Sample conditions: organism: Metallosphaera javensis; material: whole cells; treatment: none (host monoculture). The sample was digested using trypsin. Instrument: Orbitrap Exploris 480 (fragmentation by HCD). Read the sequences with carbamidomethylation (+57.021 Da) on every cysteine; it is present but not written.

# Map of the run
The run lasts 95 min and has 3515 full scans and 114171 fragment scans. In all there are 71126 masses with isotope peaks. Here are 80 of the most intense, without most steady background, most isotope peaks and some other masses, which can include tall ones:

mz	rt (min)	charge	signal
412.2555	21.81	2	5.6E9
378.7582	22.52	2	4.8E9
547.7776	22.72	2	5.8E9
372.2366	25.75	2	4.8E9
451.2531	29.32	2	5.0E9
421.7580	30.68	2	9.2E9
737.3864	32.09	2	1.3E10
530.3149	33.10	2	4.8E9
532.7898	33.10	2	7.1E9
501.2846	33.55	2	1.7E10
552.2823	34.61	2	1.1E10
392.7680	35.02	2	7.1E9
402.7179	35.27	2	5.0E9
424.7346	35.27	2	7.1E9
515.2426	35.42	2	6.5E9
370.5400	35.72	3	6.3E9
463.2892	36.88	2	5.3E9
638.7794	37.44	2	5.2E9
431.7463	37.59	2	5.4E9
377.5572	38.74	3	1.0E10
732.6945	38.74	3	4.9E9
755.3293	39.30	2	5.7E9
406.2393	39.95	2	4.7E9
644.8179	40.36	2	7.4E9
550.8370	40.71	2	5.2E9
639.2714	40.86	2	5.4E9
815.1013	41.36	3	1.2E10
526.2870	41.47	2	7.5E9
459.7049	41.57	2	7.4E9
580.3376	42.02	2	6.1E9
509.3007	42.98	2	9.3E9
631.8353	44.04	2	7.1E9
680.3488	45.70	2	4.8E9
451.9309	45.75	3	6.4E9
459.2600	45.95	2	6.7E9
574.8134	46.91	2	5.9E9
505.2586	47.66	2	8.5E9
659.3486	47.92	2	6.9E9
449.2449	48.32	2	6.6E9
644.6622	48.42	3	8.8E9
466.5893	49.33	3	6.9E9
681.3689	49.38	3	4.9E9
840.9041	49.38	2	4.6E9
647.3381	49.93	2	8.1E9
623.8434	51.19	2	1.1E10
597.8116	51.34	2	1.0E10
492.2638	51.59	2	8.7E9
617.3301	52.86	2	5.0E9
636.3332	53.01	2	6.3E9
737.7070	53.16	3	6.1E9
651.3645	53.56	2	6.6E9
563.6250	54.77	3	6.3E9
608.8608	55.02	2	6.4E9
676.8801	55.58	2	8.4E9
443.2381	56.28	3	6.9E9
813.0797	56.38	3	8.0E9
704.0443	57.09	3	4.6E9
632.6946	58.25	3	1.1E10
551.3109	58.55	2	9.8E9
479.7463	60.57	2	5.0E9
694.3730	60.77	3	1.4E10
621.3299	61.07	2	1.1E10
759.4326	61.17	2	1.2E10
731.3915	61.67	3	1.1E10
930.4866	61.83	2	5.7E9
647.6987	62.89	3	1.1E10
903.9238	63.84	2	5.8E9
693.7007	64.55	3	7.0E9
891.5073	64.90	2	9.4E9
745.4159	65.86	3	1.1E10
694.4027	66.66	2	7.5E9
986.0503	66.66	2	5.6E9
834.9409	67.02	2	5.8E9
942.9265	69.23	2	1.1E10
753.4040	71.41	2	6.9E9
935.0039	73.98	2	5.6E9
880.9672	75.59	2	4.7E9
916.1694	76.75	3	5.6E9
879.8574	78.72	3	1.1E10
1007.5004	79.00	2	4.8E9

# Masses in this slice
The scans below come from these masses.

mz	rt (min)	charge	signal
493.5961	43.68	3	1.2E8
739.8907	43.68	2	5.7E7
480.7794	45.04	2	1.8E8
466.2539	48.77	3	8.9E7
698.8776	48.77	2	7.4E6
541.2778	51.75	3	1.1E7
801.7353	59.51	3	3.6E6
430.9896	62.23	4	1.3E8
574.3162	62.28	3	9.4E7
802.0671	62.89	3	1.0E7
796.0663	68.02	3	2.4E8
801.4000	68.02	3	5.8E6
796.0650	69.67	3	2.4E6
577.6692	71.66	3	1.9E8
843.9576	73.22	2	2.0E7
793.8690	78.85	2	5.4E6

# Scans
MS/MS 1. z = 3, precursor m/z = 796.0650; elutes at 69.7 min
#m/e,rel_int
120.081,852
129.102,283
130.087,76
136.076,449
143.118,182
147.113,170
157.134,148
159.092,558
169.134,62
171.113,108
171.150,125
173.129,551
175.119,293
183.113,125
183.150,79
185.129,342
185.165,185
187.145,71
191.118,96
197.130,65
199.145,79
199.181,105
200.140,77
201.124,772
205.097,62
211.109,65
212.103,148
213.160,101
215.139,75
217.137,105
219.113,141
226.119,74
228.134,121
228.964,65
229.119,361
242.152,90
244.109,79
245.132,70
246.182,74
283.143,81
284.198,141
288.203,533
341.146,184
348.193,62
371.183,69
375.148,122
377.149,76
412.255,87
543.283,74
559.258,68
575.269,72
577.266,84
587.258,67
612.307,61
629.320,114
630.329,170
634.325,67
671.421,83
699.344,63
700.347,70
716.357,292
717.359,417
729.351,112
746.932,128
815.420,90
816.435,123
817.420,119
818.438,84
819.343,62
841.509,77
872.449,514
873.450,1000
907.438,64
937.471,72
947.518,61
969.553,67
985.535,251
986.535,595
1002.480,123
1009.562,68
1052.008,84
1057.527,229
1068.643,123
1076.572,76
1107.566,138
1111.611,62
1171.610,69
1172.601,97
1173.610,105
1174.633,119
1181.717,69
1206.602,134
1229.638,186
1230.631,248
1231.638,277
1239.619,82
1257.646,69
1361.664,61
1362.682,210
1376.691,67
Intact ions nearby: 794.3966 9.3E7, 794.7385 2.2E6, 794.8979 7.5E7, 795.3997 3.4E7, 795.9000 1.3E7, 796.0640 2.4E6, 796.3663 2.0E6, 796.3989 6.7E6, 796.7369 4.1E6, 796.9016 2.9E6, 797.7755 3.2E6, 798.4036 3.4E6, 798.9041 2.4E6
Interpreted peaks: 147.11 [y1], 246.18 [y2], 634.33 [y6], 907.44 [y9], 1206.60 [y12], 1376.69 [y14], 1002.48 [y21(2+)], 1052.01 [y22(2+)], 185.13 [b2], 284.20 [b3], 816.44 [b9], 873.45 [b10], 129.10 [y1-H2O], 130.09 [y1-NH3], 1362.68 [b15-H2O], 157.13 [a2]
Candidate: IAVVGSGTMGHGIAEVAAMAGMEVK
Match probability: 90%
Close rivals: none

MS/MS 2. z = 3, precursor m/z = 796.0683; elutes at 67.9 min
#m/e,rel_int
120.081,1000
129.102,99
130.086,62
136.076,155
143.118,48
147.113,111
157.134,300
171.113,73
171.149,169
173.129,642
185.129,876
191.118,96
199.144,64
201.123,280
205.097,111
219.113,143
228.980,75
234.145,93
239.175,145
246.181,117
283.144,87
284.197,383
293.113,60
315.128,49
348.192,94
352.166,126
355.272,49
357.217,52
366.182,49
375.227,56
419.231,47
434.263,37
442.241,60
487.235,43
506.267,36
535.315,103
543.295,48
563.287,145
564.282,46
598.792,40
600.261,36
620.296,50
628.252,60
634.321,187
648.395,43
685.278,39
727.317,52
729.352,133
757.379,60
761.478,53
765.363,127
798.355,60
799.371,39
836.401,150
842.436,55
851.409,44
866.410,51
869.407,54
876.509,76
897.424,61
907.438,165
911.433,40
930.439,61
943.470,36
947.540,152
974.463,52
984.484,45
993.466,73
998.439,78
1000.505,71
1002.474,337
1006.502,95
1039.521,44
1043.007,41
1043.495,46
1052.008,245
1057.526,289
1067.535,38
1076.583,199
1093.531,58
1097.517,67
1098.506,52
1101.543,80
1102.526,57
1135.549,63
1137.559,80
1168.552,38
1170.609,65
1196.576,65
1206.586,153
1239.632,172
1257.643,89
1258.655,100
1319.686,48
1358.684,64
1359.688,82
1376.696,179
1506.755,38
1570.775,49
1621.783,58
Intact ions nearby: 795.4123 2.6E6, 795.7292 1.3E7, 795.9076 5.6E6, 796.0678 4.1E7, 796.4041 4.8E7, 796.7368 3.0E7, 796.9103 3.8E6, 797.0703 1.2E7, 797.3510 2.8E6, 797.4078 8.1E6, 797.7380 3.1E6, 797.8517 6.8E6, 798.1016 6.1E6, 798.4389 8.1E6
Same precursor as scan 1, but 2 min earlier. Shared peaks include that scan's y1, y2, y6, y9, y12, y14, y21(2+) and y22(2+).
Interpreted peaks: 147.11 [y1], 246.18 [y2], 375.23 [y3], 506.27 [y4], 563.29 [y5], 634.32 [y6], 765.36 [y7], 836.40 [y8], 907.44 [y9], 1006.50 [y10], 1135.55 [y11], 1206.59 [y12], 1376.70 [y14], 757.38 [y15(2+)], 1570.78 [y16], 851.41 [y17(2+)], 930.44 [y19(2+)], 1002.47 [y21(2+)], 1052.01 [y22(2+)], 1101.54 [y23(2+)], 185.13 [b2], 284.20 [b3], 1067.54 [b12], 129.10 [y1-H2O], 130.09 [y1-NH3], 357.22 [y3-H2O], 1358.68 [y14-H2O], 993.47 [y21-H2O(2+)], 1043.01 [y22-H2O(2+)], 1043.50 [y22-NH3(2+)], 157.13 [a2], 1359.69 [y14-H2O+i]
Candidate: IAVVGSGTMGHGIAEVAAMAGMEVK
Match probability: 99%
Close rivals: none
Probably co-isolated: TVFAFAQDFTSIGGTLGETHASK, 3+, precursor 795.73. Ions: 201.12 [b2], 234.15 [y2], 348.19 [b3], 419.23 [b4], 442.24 [y4], 729.35 [y7], 842.44 [y8], 1000.51 [y10], 1057.53 [y11], 1170.61 [y12], 1257.64 [y13]

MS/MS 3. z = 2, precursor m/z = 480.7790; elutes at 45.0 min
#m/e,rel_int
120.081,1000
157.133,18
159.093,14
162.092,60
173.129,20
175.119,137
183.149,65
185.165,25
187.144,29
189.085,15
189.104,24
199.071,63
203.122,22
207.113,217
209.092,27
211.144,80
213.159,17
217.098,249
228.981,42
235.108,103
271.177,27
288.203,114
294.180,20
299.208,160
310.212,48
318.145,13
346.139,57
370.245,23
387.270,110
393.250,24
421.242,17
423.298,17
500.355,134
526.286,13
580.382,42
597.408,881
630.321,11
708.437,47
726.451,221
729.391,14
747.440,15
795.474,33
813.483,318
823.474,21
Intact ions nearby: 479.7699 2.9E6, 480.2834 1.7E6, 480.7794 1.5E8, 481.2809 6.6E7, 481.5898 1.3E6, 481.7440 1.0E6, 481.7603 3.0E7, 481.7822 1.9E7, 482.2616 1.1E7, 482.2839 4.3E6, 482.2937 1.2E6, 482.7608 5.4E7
Interpreted peaks: 175.12 [y1], 288.20 [y2], 387.27 [y3], 500.36 [y4], 597.41 [y5], 299.21 [y5(2+)], 726.45 [y6], 813.48 [y7], 235.11 [b2], 271.18 [y2-NH3], 370.25 [y3-NH3], 580.38 [y5-NH3], 708.44 [y6-H2O], 795.47 [y7-H2O], 217.10 [b2-H2O], 346.14 [b3-H2O], 207.11 [a2], 183.15 [int PL-CO], 185.17 [int LV-CO], 211.14 [int PL], 213.16 [int LV], 310.21 [int PLV], 423.30 [int PLVL], 120.08 [immonium F]
Candidate: FSEPLVLR
Match probability: 99%
Close rivals: none

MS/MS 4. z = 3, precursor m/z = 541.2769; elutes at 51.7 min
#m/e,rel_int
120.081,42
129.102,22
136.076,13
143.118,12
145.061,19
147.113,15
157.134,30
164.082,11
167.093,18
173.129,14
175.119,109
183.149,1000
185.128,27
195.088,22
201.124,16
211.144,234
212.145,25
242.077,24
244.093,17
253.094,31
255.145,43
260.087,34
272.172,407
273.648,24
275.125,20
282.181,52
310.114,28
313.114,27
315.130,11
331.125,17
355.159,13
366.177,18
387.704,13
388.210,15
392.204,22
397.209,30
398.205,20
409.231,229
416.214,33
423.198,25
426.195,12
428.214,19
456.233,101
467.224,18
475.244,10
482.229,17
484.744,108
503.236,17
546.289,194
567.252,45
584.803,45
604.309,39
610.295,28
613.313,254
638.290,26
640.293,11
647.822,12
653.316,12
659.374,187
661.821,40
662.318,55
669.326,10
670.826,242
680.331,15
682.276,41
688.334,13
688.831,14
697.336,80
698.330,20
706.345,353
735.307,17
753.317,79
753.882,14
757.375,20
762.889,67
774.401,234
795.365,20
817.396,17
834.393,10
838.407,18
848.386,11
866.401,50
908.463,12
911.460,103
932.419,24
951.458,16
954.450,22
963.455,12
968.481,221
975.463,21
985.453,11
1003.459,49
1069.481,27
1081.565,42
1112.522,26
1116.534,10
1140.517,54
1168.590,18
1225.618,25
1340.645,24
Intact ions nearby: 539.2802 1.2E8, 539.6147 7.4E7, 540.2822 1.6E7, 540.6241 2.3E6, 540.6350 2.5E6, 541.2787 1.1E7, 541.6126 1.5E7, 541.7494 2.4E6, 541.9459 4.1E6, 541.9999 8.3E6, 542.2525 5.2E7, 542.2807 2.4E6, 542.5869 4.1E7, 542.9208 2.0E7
Interpreted peaks: -
Candidate: no confident match

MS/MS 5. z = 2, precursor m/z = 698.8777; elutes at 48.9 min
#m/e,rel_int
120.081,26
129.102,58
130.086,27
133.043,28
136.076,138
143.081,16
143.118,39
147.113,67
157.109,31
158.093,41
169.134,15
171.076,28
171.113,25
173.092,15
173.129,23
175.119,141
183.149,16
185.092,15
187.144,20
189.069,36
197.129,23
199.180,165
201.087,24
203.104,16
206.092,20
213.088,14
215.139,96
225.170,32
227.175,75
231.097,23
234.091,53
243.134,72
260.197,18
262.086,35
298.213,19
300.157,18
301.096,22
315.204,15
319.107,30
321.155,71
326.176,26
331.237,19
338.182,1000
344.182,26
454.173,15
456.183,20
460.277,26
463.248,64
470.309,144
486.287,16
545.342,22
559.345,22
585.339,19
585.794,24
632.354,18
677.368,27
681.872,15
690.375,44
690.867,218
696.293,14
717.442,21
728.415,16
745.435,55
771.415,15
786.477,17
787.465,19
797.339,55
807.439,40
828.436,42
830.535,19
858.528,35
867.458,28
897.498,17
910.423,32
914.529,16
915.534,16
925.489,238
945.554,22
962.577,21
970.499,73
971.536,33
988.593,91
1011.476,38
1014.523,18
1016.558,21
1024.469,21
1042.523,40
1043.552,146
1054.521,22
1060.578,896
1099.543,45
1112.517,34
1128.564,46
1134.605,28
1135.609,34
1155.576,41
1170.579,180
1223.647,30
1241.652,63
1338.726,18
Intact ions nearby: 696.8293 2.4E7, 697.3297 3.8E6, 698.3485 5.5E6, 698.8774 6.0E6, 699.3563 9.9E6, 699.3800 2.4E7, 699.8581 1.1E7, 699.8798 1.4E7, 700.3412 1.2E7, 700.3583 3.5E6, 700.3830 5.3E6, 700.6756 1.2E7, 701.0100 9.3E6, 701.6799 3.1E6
Interpreted peaks: 147.11 [y1], 545.34 [y4], 807.44 [y6], 970.50 [y7], 1099.54 [y8], 1170.58 [y9], 585.79 [y9(2+)], 227.18 [b2], 298.21 [b3], 129.10 [y1-H2O], 130.09 [y1-NH3], 199.18 [a2], 120.08 [immonium F], 136.08 [immonium Y]
Candidate: LIAEYFDRLEK
Match probability: 99%
Close rivals: none
Probably co-isolated: CTGYQNIVEAIK, 2+, precursor 698.35. Ions: 260.20 [y2], 262.09 [b2], 319.11 [b3], 331.24 [y3], 460.28 [y4], 559.35 [y5], 786.48 [y7], 914.53 [y8]

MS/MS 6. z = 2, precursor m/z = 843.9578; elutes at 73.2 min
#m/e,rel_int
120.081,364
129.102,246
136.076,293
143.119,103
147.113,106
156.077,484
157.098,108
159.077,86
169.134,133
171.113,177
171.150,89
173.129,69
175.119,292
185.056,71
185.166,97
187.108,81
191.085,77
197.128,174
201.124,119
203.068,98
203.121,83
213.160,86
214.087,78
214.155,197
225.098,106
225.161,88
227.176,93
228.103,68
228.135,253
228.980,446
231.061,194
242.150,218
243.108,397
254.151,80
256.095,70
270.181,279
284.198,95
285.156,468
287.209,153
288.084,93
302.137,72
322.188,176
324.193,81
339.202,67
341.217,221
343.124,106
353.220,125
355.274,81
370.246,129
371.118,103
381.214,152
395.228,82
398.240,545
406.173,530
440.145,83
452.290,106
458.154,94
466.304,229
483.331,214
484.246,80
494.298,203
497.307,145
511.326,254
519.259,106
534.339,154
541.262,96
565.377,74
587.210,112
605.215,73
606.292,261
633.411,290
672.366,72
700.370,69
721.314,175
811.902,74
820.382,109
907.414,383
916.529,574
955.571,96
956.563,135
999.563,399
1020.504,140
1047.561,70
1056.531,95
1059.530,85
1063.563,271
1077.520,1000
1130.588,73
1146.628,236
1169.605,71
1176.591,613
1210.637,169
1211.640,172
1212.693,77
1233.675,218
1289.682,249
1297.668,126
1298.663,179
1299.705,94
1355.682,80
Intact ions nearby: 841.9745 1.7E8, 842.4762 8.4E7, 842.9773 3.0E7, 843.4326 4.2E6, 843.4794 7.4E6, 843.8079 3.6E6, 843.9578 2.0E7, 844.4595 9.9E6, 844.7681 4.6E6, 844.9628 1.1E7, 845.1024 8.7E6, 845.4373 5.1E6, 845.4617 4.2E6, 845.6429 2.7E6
Interpreted peaks: 156.08 [y1], 243.11 [y2], 406.17 [y3], 519.26 [y4], 606.29 [y5], 721.31 [y6], 820.38 [y7], 907.41 [y8], 1020.50 [y9], 1077.52 [y10], 1176.59 [y11], 1289.68 [y12], 171.11 [b2], 270.18 [b3], 398.24 [b4], 511.33 [b5], 225.10 [y2-H2O], 700.37 [y13-H2O(2+)], 381.21 [b4-NH3], 494.30 [b5-NH3], 143.12 [a2], 370.25 [a4], 483.33 [a5], 285.16 [int GVQ], 302.14 [int SVD], 341.22 [int VQL], 136.08 [immonium Y]
Candidate: LGVQLVGLSVDSIYSH
Match probability: 99%
Close rivals: none

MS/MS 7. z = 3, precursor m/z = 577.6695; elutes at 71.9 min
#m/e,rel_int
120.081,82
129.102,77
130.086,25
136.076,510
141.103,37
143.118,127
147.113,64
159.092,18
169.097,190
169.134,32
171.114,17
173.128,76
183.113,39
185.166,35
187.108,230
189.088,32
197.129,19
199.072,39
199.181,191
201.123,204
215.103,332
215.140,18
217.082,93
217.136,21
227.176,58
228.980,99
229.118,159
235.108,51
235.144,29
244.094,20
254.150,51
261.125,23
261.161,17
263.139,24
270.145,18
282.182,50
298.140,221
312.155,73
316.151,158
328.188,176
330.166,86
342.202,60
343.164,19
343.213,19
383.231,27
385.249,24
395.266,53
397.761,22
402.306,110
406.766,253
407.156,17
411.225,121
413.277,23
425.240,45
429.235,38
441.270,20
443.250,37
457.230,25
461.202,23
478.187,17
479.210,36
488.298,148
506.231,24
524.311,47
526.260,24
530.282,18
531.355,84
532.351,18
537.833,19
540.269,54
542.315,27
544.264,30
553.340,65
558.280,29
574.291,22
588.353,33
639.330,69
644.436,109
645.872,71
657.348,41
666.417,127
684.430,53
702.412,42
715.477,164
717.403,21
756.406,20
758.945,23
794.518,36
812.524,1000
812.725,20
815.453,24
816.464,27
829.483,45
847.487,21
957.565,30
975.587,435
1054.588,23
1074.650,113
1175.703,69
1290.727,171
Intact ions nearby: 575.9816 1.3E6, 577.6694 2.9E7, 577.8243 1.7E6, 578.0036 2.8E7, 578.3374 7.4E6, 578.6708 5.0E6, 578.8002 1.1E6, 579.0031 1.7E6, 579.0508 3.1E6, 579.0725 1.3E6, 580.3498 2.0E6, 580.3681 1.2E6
Interpreted peaks: 147.11 [y1], 402.31 [y3], 531.36 [y4], 644.44 [y5], 715.48 [y6], 812.52 [y7], 406.77 [y7(2+)], 975.59 [y8], 488.30 [y8(2+)], 1074.65 [y9], 537.83 [y9(2+)], 1175.70 [y10], 588.35 [y10(2+)], 1290.73 [y11], 645.87 [y11(2+)], 702.41 [y12(2+)], 758.95 [y13(2+)], 816.46 [y14(2+)], 215.10 [b2], 328.19 [b3], 441.27 [b4], 657.35 [b6], 756.41 [b7], 129.10 [y1-H2O], 130.09 [y1-NH3], 794.52 [y7-H2O], 397.76 [y7-H2O(2+)], 957.57 [y8-H2O], 639.33 [b6-H2O], 187.11 [a2], 413.28 [a4], 141.10 [int PA-CO], 169.10 [int PA], 173.13 [int TV-CO], 183.11 [int TV-H2O], 189.09 [int DT-CO], 199.07 [int DT-H2O], 199.18 [int LI-CO], 201.12 [int TV], 217.08 [int DT], 227.18 [int LI], 229.12 [int DL], 235.14 [int VY-CO], 261.13 [int YP], 263.14 [int VY], 282.18 [int PAL], 298.14 [int DTV-H2O], 312.16 [int IDT-H2O], 316.15 [int DTV], 330.17 [int IDT], 342.20 [int DLI], 411.23 [int PALE], 429.24 [int IDTV], 443.25 [int LIDT], 457.23 [int DLID], 479.21 [int DTVY], 666.42 [int PALEK[Methyl]L], 136.08 [immonium Y]
Candidate: VDLIDTVYPALEK[Methyl]LK
Match probability: 85%
Close rivals: none

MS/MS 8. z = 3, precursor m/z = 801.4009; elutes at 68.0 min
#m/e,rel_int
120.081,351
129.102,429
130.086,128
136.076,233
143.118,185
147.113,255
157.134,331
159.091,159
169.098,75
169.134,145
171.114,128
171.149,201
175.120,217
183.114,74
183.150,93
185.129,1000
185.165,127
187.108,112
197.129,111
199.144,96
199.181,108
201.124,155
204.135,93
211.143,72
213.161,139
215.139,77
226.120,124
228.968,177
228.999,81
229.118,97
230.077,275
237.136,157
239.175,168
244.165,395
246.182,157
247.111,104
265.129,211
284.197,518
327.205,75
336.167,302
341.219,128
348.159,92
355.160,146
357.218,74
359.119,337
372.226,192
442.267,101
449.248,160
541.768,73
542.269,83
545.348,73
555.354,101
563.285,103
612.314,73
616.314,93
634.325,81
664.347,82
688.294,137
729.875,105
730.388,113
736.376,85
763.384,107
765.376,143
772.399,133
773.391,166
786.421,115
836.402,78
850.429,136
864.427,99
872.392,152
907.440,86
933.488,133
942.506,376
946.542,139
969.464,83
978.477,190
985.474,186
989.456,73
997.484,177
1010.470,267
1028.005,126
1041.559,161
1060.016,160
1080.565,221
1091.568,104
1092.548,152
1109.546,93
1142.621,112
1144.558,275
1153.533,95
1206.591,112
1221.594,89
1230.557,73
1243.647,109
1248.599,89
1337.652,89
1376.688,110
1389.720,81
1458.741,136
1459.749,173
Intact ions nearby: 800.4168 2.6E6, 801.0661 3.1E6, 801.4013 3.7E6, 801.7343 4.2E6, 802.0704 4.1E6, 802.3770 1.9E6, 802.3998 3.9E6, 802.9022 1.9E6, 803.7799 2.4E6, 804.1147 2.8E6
Relative to scan 2, this peptide measures about 16.00 Da heavier. Recurring here: scan 2's y2, y5, y6, y7, y8, y9, y12 and y14. Shifted by that mass, divided by the ion's charge: scan 2's y21(2+) to 1010.47, y22(2+) to 1060.02, y23(2+) to 1109.55.
Interpreted peaks: 147.11 [y1], 246.18 [y2], 563.29 [y5], 634.33 [y6], 765.38 [y7], 836.40 [y8], 907.44 [y9], 1206.59 [y12], 1376.69 [y14], 1010.47 [y21(2+)], 1060.02 [y22(2+)], 1109.55 [y23(2+)], 185.13 [b2], 284.20 [b3], 542.27 [b12(2+)], 129.10 [y1-H2O], 130.09 [y1-NH3], 357.22 [y3-H2O], 616.31 [y6-H2O], 978.48 [y21-CH4SO(2+)], 1028.01 [y22-CH4SO(2+)], 157.13 [a2], 327.21 [int AVVG]
Candidate: IAVVGSGTM[Oxidation]GHGIAEVAAMAGMEVK
Match probability: 99%
Close rivals: none

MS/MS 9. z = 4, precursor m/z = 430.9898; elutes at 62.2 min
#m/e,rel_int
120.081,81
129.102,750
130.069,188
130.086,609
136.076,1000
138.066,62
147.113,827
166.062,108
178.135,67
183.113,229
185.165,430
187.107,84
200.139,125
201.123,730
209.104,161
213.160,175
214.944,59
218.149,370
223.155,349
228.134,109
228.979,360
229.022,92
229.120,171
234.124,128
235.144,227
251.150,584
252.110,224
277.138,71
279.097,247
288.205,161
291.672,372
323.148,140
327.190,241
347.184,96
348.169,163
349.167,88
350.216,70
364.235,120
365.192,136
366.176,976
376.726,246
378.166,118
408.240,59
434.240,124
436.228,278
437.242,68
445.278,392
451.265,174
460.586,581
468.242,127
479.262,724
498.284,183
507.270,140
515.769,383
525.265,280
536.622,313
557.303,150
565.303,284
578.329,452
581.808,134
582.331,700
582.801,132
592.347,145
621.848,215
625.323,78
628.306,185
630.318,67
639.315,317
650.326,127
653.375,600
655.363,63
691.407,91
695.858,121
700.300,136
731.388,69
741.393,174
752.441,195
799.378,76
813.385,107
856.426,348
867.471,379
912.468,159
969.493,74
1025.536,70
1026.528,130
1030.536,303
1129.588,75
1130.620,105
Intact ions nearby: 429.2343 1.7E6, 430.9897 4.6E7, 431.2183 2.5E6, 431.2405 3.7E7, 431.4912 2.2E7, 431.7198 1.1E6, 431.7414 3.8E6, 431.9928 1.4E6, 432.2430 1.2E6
Interpreted peaks: 147.11 [y1], 218.15 [y2], 445.28 [y4], 582.33 [y5], 291.67 [y5(2+)], 653.38 [y6], 327.19 [y6(2+)], 752.44 [y7], 376.73 [y7(2+)], 867.47 [y8], 434.24 [y8(2+)], 1030.54 [y9], 515.77 [y9(2+)], 1129.59 [y10], 565.30 [y10(2+)], 621.85 [y11(2+)], 460.59 [y12(3+)], 498.28 [y13(3+)], 536.62 [y14(3+)], 229.12 [b2], 479.26 [b4], 592.35 [b5], 691.41 [b6], 969.49 [b8], 695.86 [b12(2+)], 129.10 [y1-H2O], 130.09 [y1-NH3], 200.14 [y2-H2O], 201.12 [a2], 451.27 [a4], 185.17 [int IV-CO], 209.10 [int AH], 213.16 [int IV], 223.16 [int LH-CO], 228.13 [int NI], 251.15 [int LH], 252.11 [int HN], 279.10 [int YD], 323.15 [int AHN], 350.22 [int HIV], 364.24 [int LHI], 365.19 [int HNI], 366.18 [int DLH], 378.17 [int VYD], 436.23 [int AHNI], 136.08 [immonium Y]
Candidate: LDLHIVYDVAHNIAK
Match probability: 99%
Close rivals: none

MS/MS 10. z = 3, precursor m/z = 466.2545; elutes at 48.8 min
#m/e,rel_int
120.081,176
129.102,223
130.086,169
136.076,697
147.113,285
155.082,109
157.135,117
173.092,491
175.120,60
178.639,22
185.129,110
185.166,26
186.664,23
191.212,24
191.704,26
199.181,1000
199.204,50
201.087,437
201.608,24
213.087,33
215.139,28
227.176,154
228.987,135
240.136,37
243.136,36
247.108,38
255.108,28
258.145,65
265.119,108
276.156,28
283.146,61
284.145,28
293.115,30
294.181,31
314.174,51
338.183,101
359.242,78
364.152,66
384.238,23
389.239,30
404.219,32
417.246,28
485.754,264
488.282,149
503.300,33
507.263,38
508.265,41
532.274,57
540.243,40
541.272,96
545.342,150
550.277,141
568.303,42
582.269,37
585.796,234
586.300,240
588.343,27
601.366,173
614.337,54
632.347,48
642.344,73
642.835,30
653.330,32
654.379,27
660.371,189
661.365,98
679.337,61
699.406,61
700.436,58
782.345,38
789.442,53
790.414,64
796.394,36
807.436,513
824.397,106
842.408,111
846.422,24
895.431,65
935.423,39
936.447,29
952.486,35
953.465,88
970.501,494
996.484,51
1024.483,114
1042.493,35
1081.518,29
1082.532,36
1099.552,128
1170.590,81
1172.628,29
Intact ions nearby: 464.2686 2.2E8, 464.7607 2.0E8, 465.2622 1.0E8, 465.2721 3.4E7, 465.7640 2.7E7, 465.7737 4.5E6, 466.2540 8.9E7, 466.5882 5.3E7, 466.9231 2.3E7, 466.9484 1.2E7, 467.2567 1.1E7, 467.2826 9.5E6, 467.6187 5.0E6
The same neutral mass as scan 5, in a different charge state and at about the same time. Recurring here: that scan's b2, y1, y4, y6, y7, y8, y9 and y9(2+).
Interpreted peaks: 147.11 [y1], 276.16 [y2], 389.24 [y3], 545.34 [y4], 660.37 [y5], 807.44 [y6], 404.22 [y6(2+)], 970.50 [y7], 485.75 [y7(2+)], 1099.55 [y8], 550.28 [y8(2+)], 1170.59 [y9], 585.80 [y9(2+)], 642.34 [y10(2+)], 227.18 [b2], 129.10 [y1-H2O], 130.09 [y1-NH3], 258.15 [y2-H2O], 790.41 [y6-NH3], 952.49 [y7-H2O], 953.47 [y7-NH3], 1082.53 [y8-NH3], 541.27 [y8-H2O(2+)], 199.18 [a2], 157.14 [int IA-CO], 173.09 [int AE-CO], 185.13 [int IA], 201.09 [int AE], 215.14 [int LE-CO], 243.14 [int LE], 265.12 [int EY-CO], 293.12 [int EY], 314.17 [int IAE], 364.15 [int AEY], 582.27 [int YFDR], 120.08 [immonium F], 136.08 [immonium Y], 586.30 [y9(2+)+i]
Candidate: LIAEYFDRLEK
Match probability: 99%
Close rivals: none

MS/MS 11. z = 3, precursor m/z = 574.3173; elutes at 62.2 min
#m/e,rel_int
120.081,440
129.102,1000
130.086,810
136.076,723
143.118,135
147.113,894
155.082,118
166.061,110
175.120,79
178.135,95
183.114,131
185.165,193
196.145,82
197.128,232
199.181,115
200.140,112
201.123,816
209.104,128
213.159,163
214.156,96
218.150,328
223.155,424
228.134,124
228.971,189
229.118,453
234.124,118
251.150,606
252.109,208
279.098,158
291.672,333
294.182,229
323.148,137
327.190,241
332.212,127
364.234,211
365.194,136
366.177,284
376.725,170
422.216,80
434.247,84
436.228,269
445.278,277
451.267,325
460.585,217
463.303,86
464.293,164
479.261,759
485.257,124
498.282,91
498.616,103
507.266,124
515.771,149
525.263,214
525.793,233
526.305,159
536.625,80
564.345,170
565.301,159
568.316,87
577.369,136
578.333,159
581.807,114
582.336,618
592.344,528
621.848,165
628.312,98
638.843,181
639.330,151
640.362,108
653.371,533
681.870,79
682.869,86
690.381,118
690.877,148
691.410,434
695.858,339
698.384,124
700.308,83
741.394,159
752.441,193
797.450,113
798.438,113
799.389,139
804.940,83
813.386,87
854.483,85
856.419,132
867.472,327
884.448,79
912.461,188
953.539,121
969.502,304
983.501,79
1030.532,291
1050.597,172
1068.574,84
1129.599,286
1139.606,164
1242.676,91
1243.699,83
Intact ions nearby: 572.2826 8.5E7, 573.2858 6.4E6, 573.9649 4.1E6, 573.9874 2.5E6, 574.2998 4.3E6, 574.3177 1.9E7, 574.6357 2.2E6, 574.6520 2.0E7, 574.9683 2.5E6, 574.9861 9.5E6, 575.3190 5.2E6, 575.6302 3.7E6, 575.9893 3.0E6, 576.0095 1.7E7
Same neutral mass as scan 9, at another charge and at about the same time. The peaks in common include scan 9's y9, y9(2+), y10, y10(2+), y11(2+), y12(3+), y13(3+) and y14(3+).
Interpreted peaks: 147.11 [y1], 218.15 [y2], 445.28 [y4], 582.34 [y5], 291.67 [y5(2+)], 653.37 [y6], 327.19 [y6(2+)], 752.44 [y7], 376.73 [y7(2+)], 867.47 [y8], 1030.53 [y9], 515.77 [y9(2+)], 1129.60 [y10], 565.30 [y10(2+)], 1242.68 [y11], 621.85 [y11(2+)], 690.38 [y12(2+)], 460.59 [y12(3+)], 498.28 [y13(3+)], 536.63 [y14(3+)], 229.12 [b2], 479.26 [b4], 592.34 [b5], 691.41 [b6], 854.48 [b7], 969.50 [b8], 485.26 [b8(2+)], 1068.57 [b9], 1139.61 [b10], 638.84 [b11(2+)], 695.86 [b12(2+)], 129.10 [y1-H2O], 130.09 [y1-NH3], 200.14 [y2-H2O], 681.87 [y12-NH3(2+)], 525.79 [b9-H2O(2+)], 201.12 [a2], 451.27 [a4], 568.32 [prec-H2O(3+)], 185.17 [int IV-CO], 209.10 [int AH], 213.16 [int IV], 223.16 [int LH-CO], 228.13 [int NI], 251.15 [int LH], 252.11 [int HN], 279.10 [int YD], 323.15 [int AHN], 364.23 [int LHI], 365.19 [int HNI], 366.18 [int DLH], 422.22 [int VAHN], 436.23 [int AHNI], 463.30 [int LHIV], 136.08 [immonium Y], 498.62 [y13(3+)+i], 690.88 [y12(2+)+i]
Candidate: LDLHIVYDVAHNIAK
Match probability: 99%
Close rivals: none

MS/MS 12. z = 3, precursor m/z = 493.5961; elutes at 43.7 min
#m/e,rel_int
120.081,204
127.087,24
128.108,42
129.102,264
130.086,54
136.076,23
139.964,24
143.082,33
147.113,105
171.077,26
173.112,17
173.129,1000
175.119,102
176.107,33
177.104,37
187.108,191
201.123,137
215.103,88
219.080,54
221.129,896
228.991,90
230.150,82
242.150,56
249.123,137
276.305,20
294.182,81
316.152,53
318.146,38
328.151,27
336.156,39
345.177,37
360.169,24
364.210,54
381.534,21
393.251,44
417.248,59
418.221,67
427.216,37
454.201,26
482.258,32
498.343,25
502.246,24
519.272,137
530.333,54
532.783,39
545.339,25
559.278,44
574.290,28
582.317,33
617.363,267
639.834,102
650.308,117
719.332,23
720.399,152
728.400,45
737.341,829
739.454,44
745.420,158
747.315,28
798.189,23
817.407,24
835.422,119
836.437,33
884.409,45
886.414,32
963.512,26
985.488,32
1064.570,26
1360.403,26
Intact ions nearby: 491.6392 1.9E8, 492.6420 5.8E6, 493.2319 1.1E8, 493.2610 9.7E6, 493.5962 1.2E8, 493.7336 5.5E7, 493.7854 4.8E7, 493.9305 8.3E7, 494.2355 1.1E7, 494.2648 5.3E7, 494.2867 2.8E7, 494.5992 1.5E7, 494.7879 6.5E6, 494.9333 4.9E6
Interpreted peaks: 147.11 [y1], 294.18 [y2], 393.25 [y3], 720.40 [y6], 835.42 [y7], 418.22 [y7(2+)], 963.51 [y8], 482.26 [y8(2+)], 1064.57 [y9], 532.78 [y9(2+)], 582.32 [y10(2+)], 639.83 [y11(2+)], 201.12 [b2], 316.15 [b3], 129.10 [y1-H2O], 130.09 [y1-NH3], 817.41 [y7-H2O], 173.13 [a2], 328.15 [int PTE], 345.18 [int TKD], 427.22 [int PTEV], 574.29 [int PTEVF], 120.08 [immonium F]
Candidate: SIDVTKDPTEVFK
Match probability: 99%
Close rivals: none
Probably co-isolated: TFSMTGWR, 2+, precursor 493.23. Ions: 175.12 [y1], 249.12 [b2], 336.16 [b3], 519.27 [y4], 650.31 [y5], 737.34 [y6], 884.41 [y7]

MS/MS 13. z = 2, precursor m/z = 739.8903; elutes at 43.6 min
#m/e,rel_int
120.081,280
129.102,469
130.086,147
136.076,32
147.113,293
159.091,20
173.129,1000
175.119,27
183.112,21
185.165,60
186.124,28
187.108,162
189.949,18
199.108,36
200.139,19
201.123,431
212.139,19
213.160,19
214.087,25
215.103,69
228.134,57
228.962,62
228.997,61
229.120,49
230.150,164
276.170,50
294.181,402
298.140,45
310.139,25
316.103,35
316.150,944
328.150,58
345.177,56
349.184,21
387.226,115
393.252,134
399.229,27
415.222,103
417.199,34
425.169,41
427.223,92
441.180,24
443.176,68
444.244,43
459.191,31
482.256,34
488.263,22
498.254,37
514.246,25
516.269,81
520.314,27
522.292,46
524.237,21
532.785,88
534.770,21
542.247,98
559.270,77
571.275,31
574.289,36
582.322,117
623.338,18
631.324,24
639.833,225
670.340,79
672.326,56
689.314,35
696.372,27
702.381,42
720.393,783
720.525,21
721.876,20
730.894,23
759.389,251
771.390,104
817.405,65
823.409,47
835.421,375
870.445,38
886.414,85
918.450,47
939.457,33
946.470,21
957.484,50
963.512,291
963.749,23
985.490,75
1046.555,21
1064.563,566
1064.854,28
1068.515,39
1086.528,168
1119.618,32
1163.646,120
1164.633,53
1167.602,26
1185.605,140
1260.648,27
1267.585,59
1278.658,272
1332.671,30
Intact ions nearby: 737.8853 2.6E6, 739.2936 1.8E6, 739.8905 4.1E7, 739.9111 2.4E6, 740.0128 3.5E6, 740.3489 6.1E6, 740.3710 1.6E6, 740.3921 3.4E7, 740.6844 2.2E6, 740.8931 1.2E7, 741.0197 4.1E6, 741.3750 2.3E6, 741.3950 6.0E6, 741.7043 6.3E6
The same neutral mass as scan 12, in a different charge state and at about the same time. Shared peaks include scan 12's y6, y7, y8, y8(2+), y9, y9(2+), y10(2+) and y11(2+).
Interpreted peaks: 147.11 [y1], 294.18 [y2], 393.25 [y3], 522.29 [y4], 623.34 [y5], 720.39 [y6], 835.42 [y7], 963.51 [y8], 482.26 [y8(2+)], 1064.56 [y9], 532.79 [y9(2+)], 582.32 [y10(2+)], 1278.66 [y11], 639.83 [y11(2+)], 696.37 [y12(2+)], 201.12 [b2], 316.15 [b3], 415.22 [b4], 516.27 [b5], 759.39 [b7], 957.48 [b9], 1086.53 [b10], 1185.61 [b11], 1332.67 [b12], 129.10 [y1-H2O], 130.09 [y1-NH3], 276.17 [y2-H2O], 702.38 [y6-H2O], 817.41 [y7-H2O], 1046.56 [y9-H2O], 1260.65 [y11-H2O], 631.32 [y11-NH3(2+)], 183.11 [b2-H2O], 298.14 [b3-H2O], 498.25 [b5-H2O], 1068.52 [b10-H2O], 534.77 [b10-H2O(2+)], 1167.60 [b11-H2O], 173.13 [a2], 387.23 [a4], 730.89 [prec-H2O(2+)], 187.11 [int DV-CO], 199.11 [int PT], 212.14 [int TK-H2O], 215.10 [int DV], 229.12 [int ID], 230.15 [int TK], 310.14 [int PTE-H2O], 328.15 [int PTE], 345.18 [int TKD], 443.18 [int DPTE], 444.24 [int DVTK], 574.29 [int PTEVF], 120.08 [immonium F]
Candidate: SIDVTKDPTEVFK
Match probability: 99%
Close rivals: none

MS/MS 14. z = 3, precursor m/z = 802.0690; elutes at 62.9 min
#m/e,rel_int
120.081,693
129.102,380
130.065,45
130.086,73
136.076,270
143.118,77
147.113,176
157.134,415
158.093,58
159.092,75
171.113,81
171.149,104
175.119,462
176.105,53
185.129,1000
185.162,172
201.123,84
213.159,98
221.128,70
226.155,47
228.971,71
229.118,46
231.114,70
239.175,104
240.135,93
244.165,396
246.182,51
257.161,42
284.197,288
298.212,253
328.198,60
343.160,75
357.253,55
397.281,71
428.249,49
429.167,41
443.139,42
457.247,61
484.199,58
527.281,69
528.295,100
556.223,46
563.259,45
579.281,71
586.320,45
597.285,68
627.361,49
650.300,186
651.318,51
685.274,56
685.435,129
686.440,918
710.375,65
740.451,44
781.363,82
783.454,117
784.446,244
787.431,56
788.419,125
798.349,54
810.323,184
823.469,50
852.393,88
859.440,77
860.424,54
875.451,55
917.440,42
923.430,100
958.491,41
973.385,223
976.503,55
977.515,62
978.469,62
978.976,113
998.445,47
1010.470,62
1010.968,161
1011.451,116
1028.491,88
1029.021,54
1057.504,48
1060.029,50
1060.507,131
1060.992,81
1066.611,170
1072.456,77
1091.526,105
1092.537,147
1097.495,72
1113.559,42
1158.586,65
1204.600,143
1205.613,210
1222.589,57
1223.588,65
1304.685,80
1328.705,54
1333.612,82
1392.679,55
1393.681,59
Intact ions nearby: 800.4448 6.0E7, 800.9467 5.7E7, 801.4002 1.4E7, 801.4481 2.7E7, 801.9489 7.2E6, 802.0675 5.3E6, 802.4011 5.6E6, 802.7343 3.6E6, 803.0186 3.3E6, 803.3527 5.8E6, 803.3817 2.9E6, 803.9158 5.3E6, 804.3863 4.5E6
Interpreted peaks: 147.11 [y1], 246.18 [y2], 579.28 [y5], 781.36 [y7], 852.39 [y8], 923.43 [y9], 1222.59 [y12], 1392.68 [y14], 1010.47 [y21(2+)], 185.13 [b2], 284.20 [b3], 129.10 [y1-H2O], 130.09 [y1-NH3], 586.32 [y6-CH4SO], 859.44 [y9-CH4SO], 1158.59 [y12-CH4SO], 978.47 [y21-CH4SO(2+)], 157.13 [a2], 978.98 [y21-CH4SO(2+)+i], 1010.97 [y21(2+)+i], 1223.59 [y12+i], 1393.68 [y14+i]
Candidate: IAVVGSGTMGHGIAEVAAMAGM[Oxidation]EVK isolated at M+2
Match probability: 80%
Close rivals: IAVVGSGTMGHGIAEVAAM[Oxidation]AGMEVK isolated at M+2, probability 5%

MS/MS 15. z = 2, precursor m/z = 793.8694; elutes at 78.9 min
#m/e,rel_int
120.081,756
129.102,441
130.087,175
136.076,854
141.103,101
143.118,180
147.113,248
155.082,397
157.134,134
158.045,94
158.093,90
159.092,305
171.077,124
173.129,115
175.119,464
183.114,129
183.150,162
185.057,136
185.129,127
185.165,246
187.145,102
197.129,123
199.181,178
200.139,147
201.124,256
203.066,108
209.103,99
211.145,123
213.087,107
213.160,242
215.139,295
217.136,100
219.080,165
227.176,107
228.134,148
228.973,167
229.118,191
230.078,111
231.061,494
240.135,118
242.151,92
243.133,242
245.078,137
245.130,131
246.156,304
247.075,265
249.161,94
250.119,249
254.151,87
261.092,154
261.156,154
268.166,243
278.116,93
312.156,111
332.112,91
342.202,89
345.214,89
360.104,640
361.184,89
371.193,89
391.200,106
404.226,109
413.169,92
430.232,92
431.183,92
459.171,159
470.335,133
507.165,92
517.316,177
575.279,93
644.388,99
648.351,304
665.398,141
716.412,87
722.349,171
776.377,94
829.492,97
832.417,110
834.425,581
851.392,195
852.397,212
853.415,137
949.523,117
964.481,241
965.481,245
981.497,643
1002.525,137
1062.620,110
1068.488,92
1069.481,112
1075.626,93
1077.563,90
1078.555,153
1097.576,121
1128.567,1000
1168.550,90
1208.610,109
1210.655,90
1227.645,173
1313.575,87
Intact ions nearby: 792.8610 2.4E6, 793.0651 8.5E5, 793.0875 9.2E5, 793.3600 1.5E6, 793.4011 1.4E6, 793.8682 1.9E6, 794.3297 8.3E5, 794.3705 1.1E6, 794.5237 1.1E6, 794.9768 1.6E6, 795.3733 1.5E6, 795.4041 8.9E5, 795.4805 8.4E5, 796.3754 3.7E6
Interpreted peaks: 175.12 [y1], 404.23 [y3], 517.32 [y4], 648.35 [y5], 834.43 [y6], 981.50 [y7], 1128.57 [y8], 1227.65 [y9], 231.06 [b2], 360.10 [b3], 459.17 [b4], 158.09 [y1-NH3], 964.48 [y7-NH3], 203.07 [a2], 332.11 [a3], 120.08 [immonium F], 159.09 [immonium W], 965.48 [y7-NH3+i]
Candidate: N[Deamidated]DEVFFWMLQTR
Match probability: 98%
Close rivals: none

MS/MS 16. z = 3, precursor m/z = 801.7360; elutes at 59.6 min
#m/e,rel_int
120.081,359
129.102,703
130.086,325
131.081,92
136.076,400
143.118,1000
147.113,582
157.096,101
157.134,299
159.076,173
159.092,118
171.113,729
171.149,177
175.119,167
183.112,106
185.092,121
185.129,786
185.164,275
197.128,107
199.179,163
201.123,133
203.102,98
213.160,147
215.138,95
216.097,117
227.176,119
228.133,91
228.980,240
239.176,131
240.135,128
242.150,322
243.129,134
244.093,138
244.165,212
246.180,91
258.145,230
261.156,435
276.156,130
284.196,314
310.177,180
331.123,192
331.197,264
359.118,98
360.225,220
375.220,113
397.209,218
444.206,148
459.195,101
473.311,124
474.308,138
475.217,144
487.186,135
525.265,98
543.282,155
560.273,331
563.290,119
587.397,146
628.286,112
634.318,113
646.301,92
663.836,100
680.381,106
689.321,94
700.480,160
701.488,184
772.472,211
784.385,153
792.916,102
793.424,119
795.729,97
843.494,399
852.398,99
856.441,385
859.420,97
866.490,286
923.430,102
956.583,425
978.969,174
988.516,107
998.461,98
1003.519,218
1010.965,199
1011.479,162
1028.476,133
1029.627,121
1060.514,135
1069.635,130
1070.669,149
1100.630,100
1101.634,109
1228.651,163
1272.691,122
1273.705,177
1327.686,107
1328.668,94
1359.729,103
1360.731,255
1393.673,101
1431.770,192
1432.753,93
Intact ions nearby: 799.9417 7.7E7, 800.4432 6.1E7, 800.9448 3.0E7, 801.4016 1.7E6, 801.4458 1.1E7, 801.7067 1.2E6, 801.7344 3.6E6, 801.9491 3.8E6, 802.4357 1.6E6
Interpreted peaks: 147.11 [y1], 246.18 [y2], 375.22 [y3], 563.29 [y5], 634.32 [y6], 852.40 [y8], 923.43 [y9], 859.42 [y17(2+)], 185.13 [b2], 284.20 [b3], 129.10 [y1-H2O], 130.09 [y1-NH3], 525.27 [b12-H2O(2+)], 157.13 [a2], 795.73 [prec-NH3(3+)]
Candidate: IAVVGSGTMGHGIAEVAAM[Oxidation]AGMEVK isolated at M+1
Match probability: 90%
Close rivals: none

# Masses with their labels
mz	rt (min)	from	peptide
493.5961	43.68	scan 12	SIDVTKDPTEVFK
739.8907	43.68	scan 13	SIDVTKDPTEVFK
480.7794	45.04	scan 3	FSEPLVLR
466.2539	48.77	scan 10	LIAEYFDRLEK
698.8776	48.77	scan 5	LIAEYFDRLEK
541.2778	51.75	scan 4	no label
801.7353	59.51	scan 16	IAVVGSGTMGHGIAEVAAM[Oxidation]AGMEVK isolated at M+1
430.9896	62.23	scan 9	LDLHIVYDVAHNIAK
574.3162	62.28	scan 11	LDLHIVYDVAHNIAK
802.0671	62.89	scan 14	IAVVGSGTMGHGIAEVAAMAGM[Oxidation]EVK isolated at M+2 (site uncertain)
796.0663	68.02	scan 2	IAVVGSGTMGHGIAEVAAMAGMEVK
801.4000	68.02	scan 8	IAVVGSGTM[Oxidation]GHGIAEVAAMAGMEVK
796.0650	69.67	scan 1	IAVVGSGTMGHGIAEVAAMAGMEVK
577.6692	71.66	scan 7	VDLIDTVYPALEK[Methyl]LK
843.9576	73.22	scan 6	LGVQLVGLSVDSIYSH
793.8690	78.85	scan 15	N[Deamidated]DEVFFWMLQTR